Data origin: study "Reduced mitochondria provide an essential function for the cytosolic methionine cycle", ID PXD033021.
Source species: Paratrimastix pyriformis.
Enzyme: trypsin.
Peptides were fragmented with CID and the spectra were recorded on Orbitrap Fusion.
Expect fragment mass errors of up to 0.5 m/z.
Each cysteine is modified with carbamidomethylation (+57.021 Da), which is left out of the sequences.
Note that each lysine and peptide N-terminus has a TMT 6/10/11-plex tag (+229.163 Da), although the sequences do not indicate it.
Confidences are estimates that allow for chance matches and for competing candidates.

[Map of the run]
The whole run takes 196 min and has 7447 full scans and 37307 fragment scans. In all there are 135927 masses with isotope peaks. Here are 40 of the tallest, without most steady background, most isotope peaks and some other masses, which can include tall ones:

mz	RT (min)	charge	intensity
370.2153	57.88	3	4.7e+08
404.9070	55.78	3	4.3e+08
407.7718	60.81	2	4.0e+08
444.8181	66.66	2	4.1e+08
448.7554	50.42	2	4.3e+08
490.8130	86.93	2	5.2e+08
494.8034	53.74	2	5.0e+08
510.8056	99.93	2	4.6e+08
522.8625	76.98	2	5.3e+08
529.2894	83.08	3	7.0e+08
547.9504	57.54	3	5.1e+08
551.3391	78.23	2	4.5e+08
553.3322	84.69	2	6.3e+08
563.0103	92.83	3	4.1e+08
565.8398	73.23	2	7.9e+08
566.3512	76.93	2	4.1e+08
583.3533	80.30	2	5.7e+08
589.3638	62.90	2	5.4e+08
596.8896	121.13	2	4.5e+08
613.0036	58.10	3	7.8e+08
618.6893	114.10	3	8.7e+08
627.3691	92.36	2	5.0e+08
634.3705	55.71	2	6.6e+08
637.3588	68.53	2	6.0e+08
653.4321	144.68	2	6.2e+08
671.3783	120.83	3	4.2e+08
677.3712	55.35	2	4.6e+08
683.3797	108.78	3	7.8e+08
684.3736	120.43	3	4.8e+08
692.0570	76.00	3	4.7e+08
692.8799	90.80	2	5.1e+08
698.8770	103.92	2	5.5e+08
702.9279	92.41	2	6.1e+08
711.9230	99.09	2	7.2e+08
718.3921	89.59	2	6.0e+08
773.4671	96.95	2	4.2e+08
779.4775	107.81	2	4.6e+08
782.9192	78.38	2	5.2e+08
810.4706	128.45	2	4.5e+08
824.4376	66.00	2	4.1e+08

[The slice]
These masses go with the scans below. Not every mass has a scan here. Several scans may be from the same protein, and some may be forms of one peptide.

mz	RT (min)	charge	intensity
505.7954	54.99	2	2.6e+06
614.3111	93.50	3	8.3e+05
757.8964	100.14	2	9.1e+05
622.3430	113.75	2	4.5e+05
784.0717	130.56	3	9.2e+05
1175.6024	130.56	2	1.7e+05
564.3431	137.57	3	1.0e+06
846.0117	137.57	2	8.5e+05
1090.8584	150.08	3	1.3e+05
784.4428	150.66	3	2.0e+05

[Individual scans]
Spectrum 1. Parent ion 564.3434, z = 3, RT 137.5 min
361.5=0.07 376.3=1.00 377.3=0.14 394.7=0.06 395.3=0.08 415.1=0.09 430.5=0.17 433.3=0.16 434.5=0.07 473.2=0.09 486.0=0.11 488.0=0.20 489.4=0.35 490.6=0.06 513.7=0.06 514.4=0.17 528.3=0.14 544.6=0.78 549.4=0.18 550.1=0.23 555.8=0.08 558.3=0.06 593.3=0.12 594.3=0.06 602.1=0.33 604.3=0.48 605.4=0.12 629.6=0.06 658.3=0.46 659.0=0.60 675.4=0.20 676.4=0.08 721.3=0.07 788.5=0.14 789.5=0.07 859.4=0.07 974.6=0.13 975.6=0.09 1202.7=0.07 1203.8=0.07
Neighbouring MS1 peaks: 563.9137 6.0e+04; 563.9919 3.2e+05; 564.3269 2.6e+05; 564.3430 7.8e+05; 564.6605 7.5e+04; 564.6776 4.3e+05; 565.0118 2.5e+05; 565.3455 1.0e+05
Best hit: QFGIIADLDIK
Chance of being right: 0.99
Protein: 18S rRNA biogenesis protein (PAPYR_6717, A0ABQ8UEM5)
Explained peaks:
m/z 376.3: y1
m/z 377.3: y1 13C
m/z 394.7: b5++
m/z 430.5: b6++
m/z 488.0: b7++
m/z 489.4: y2
m/z 490.6: y2 13C
m/z 544.6: b8++
m/z 558.3: precursor-H2O+++
m/z 602.1: b9++
m/z 604.3: y3
m/z 605.4: y3 13C
m/z 658.3: b10++
m/z 675.4: b4
m/z 676.4: b4 13C
m/z 788.5: b5
m/z 789.5: b5 13C
m/z 859.4: b6
m/z 974.6: b7
m/z 975.6: b7 13C
m/z 1202.7: b9
m/z 1203.8: b9 13C

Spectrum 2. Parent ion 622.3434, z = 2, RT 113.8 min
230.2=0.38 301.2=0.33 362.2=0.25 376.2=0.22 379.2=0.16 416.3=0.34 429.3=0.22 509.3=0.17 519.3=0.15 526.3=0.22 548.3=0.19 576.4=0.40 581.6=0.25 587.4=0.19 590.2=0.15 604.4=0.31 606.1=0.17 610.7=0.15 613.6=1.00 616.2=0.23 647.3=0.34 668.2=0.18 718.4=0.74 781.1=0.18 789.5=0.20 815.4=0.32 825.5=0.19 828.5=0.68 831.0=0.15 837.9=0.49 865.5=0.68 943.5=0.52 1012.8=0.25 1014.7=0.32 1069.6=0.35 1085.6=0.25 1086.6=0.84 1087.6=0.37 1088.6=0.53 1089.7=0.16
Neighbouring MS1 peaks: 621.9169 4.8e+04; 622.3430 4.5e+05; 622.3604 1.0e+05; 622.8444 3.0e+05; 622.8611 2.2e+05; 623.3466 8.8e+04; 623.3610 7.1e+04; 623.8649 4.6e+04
Best hit: AQFAAFFGR
Chance of being right: 0.99
Protein: Sperm flagellar protein 2 (PAPYR_6105, A0ABQ8UKY8)
Explained peaks:
m/z 301.2: b1
m/z 362.2: y3-NH3
m/z 379.2: y3
m/z 429.3: b2
m/z 509.3: y4-NH3
m/z 526.3: y4
m/z 548.3: a3
m/z 576.4: b3
m/z 613.6: precursor-H2O++
m/z 647.3: b4
m/z 718.4: b5
m/z 815.4: y7
m/z 865.5: b6
m/z 943.5: y8
m/z 1069.6: b8

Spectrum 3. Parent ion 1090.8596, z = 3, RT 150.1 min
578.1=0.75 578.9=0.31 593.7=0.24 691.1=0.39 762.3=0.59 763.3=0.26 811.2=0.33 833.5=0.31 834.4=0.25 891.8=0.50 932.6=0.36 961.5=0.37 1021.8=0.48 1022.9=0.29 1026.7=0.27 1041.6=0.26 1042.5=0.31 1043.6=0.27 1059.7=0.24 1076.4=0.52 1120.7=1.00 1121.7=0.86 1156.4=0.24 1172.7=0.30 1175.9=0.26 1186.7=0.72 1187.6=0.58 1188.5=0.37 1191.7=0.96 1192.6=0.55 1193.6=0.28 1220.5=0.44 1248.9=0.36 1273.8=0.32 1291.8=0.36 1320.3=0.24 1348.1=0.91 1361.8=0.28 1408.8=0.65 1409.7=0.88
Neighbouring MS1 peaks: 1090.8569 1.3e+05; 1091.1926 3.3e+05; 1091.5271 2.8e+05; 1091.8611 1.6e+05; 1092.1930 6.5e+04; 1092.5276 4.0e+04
Best hit: EWESLFVAGCPLYESSPQGAAALGSGSDR
Chance of being right: 0.90
Protein: Sperm flagellar protein 2 (PAPYR_6105, A0ABQ8UKY8)
Explained peaks:
m/z 578.1: y6
m/z 593.7: y13++
m/z 762.3: y8
m/z 763.3: y8 13C
m/z 833.5: y9
m/z 961.5: y11
m/z 1021.8: b6
m/z 1022.9: b6 13C
m/z 1076.4: y22++
m/z 1120.7: b7
m/z 1121.7: b7 13C
m/z 1186.7: y13
m/z 1187.6: y13 13C
m/z 1191.7: b8
m/z 1192.6: b8 13C
m/z 1273.8: y14
m/z 1408.8: b10

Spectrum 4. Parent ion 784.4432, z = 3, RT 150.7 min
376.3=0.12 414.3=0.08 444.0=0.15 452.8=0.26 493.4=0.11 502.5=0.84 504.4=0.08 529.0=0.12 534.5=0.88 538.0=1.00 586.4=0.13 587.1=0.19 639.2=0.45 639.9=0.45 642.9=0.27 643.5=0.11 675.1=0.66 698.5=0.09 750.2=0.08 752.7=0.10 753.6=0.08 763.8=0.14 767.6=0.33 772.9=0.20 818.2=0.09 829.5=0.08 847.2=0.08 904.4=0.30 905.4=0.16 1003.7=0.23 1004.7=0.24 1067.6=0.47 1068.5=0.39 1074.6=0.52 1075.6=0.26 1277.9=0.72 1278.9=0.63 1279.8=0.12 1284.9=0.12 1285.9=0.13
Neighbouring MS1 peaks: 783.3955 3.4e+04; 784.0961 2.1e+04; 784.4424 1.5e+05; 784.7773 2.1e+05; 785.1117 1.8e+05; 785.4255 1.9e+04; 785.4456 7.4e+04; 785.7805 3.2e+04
Best hit: LASGGTMGVAPLPPVWAQLTR
Chance of being right: 0.90
Protein: Sperm flagellar protein 2 (PAPYR_6105, A0ABQ8UKY8)
Explained peaks:
m/z 414.3: b2
m/z 452.8: b8++
m/z 502.5: b9++
m/z 529.0: b10-H2O++
m/z 534.5: y9++
m/z 538.0: b10++
m/z 586.4: b11++
m/z 639.9: y11++
m/z 642.9: b12++
m/z 675.1: y12++
m/z 698.5: b6-H2O
m/z 829.5: b7-H2O
m/z 847.2: b7
m/z 904.4: b8
m/z 905.4: b8 13C
m/z 1003.7: b9
m/z 1067.6: y9
m/z 1068.5: y9 13C
m/z 1074.6: b10
m/z 1075.6: b10 13C
m/z 1277.9: y11
m/z 1278.9: y11 13C
m/z 1284.9: b12

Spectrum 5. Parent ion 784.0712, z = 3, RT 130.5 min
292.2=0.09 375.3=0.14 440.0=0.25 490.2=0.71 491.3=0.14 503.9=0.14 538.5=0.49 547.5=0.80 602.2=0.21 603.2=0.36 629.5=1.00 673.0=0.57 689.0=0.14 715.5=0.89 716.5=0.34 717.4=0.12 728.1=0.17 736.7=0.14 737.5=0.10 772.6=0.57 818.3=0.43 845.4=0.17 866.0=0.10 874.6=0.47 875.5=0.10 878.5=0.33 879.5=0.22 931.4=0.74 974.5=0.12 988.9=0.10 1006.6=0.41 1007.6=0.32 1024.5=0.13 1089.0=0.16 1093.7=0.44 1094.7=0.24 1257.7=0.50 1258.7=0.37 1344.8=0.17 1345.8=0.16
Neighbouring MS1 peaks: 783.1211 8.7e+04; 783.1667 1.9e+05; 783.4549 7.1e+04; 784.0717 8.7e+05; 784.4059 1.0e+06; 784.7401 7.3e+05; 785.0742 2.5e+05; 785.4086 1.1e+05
Best hit: ATSLLYQSPDAEELLDAER
Chance of being right: 0.99
Protein: Sperm flagellar protein 2 (PAPYR_6105, A0ABQ8UKY8)
Explained peaks:
m/z 375.3: y3
m/z 440.0: b6++
m/z 490.2: y4
m/z 491.3: y4 13C
m/z 503.9: b7++
m/z 547.5: b8++
m/z 602.2: b4
m/z 603.2: y5
m/z 629.5: y11++
m/z 673.0: y12++
m/z 689.0: b11++
m/z 715.5: b5
m/z 728.1: y13-H2O++
m/z 736.7: y13++
m/z 818.3: y14++ or b13++
m/z 845.4: y7
m/z 874.6: b14++
m/z 878.5: b6
m/z 879.5: b6 13C
m/z 931.4: y16++ or b15++
m/z 974.5: y8
m/z 988.9: b16++
m/z 1006.6: b7
m/z 1007.6: b7 13C
m/z 1089.0: b18++
m/z 1093.7: b8
m/z 1094.7: b8 13C
m/z 1257.7: y11
m/z 1258.7: y11 13C
m/z 1344.8: y12
m/z 1345.8: y12 13C

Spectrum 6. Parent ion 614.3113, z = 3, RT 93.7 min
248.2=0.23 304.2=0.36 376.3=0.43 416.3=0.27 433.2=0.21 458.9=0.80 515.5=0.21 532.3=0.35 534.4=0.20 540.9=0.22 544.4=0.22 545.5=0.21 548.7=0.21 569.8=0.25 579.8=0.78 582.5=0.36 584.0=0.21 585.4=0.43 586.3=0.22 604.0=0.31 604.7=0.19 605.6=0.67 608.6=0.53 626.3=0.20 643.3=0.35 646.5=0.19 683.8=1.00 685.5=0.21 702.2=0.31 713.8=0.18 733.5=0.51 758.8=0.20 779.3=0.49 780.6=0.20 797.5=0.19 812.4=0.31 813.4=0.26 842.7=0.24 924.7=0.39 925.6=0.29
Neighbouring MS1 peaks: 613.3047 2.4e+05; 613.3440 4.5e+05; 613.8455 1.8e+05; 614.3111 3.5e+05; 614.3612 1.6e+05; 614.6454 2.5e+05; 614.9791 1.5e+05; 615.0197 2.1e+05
Best hit: ADEYAHLEGPWAPR
Chance of being right: 0.95
Protein: Sperm flagellar protein 2 (PAPYR_6105, A0ABQ8UKY8)
Explained peaks:
m/z 416.3: b2
m/z 433.2: y11+++
m/z 458.9: b6++
m/z 515.5: b7++
m/z 532.3: y9++
m/z 579.8: b8++
m/z 626.3: y5
m/z 713.8: y12++
m/z 779.3: b5
m/z 812.4: y7

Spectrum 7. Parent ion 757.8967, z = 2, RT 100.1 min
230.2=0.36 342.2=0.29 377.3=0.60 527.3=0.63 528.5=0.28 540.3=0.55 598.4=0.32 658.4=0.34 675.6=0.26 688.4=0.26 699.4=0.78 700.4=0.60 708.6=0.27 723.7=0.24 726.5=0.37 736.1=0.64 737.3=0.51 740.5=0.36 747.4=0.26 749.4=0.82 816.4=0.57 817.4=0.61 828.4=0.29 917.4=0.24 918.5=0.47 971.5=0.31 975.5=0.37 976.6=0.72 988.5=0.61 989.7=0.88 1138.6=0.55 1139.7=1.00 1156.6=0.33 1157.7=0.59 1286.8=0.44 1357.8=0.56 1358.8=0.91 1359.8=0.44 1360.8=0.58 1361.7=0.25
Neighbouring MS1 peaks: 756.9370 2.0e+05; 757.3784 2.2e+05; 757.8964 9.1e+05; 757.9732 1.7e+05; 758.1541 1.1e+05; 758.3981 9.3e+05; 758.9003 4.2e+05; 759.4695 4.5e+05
Best hit: FYFETAPAPSR
Chance of being right: 0.99
Protein: Sperm flagellar protein 2 (PAPYR_6105, A0ABQ8UKY8)
Explained peaks:
m/z 342.2: y3-NH3
m/z 377.3: b1
m/z 527.3: y5
m/z 540.3: b2
m/z 598.4: y6
m/z 699.4: y7
m/z 816.4: b4
m/z 828.4: y8
m/z 917.4: b5
m/z 975.5: y9
m/z 988.5: b6
m/z 1138.6: y10
m/z 1156.6: b8

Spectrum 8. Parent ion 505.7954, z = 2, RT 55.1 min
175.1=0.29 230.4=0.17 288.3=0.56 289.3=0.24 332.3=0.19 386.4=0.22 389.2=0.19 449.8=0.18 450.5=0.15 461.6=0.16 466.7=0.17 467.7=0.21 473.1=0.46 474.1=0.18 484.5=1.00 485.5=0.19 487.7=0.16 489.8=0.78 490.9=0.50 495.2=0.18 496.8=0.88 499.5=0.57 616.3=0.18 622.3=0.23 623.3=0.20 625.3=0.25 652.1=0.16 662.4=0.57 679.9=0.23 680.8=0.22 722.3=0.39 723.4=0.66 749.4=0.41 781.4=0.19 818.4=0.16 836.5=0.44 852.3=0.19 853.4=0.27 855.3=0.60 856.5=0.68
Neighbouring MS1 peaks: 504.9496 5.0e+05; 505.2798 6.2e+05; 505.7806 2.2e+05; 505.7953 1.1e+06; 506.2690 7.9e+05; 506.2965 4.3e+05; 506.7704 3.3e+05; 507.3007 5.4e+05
Best hit: GVLYSSR
Chance of being right: 0.70
Lower-ranked matches: something unlisted (0.30)
Protein: 18S rRNA biogenesis protein (PAPYR_6717, A0ABQ8UEM5), if the peptide is right
Explained peaks:
m/z 175.1: y1
m/z 386.4: b2
m/z 495.2: y4-NH3
m/z 496.8: precursor-H2O++
m/z 499.5: b3
m/z 625.3: y5
m/z 662.4: b4
m/z 749.4: b5
m/z 818.4: b6-H2O
m/z 836.5: b6

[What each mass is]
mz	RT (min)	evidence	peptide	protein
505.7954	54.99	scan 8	GVLYSSR (uncertain)	18S rRNA biogenesis protein (A0ABQ8UEM5), if the peptide is right
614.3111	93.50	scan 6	ADEYAHLEGPWAPR	Sperm flagellar protein 2 (A0ABQ8UKY8)
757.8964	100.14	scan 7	FYFETAPAPSR	Sperm flagellar protein 2 (A0ABQ8UKY8)
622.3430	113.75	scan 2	AQFAAFFGR	Sperm flagellar protein 2 (A0ABQ8UKY8)
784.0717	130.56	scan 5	ATSLLYQSPDAEELLDAER	Sperm flagellar protein 2 (A0ABQ8UKY8)
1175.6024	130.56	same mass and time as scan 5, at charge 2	ATSLLYQSPDAEELLDAER	Sperm flagellar protein 2 (A0ABQ8UKY8)
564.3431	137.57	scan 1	QFGIIADLDIK	18S rRNA biogenesis protein (A0ABQ8UEM5)
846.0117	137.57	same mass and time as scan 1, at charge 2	QFGIIADLDIK	18S rRNA biogenesis protein (A0ABQ8UEM5)
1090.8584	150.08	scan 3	EWESLFVAGCPLYESSPQGAAALGSGSDR	Sperm flagellar protein 2 (A0ABQ8UKY8)
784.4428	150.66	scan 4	LASGGTMGVAPLPPVWAQLTR	Sperm flagellar protein 2 (A0ABQ8UKY8)

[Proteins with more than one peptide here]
- Scans 2, 3, 4, 5, 6 and 7: 6 peptides of Sperm flagellar protein 2 (PAPYR_6105, A0ABQ8UKY8). These scans cover residues 278-306, 388-420, 1165-1173, 1578-1598 and 1667-1677 of its 1987 residues.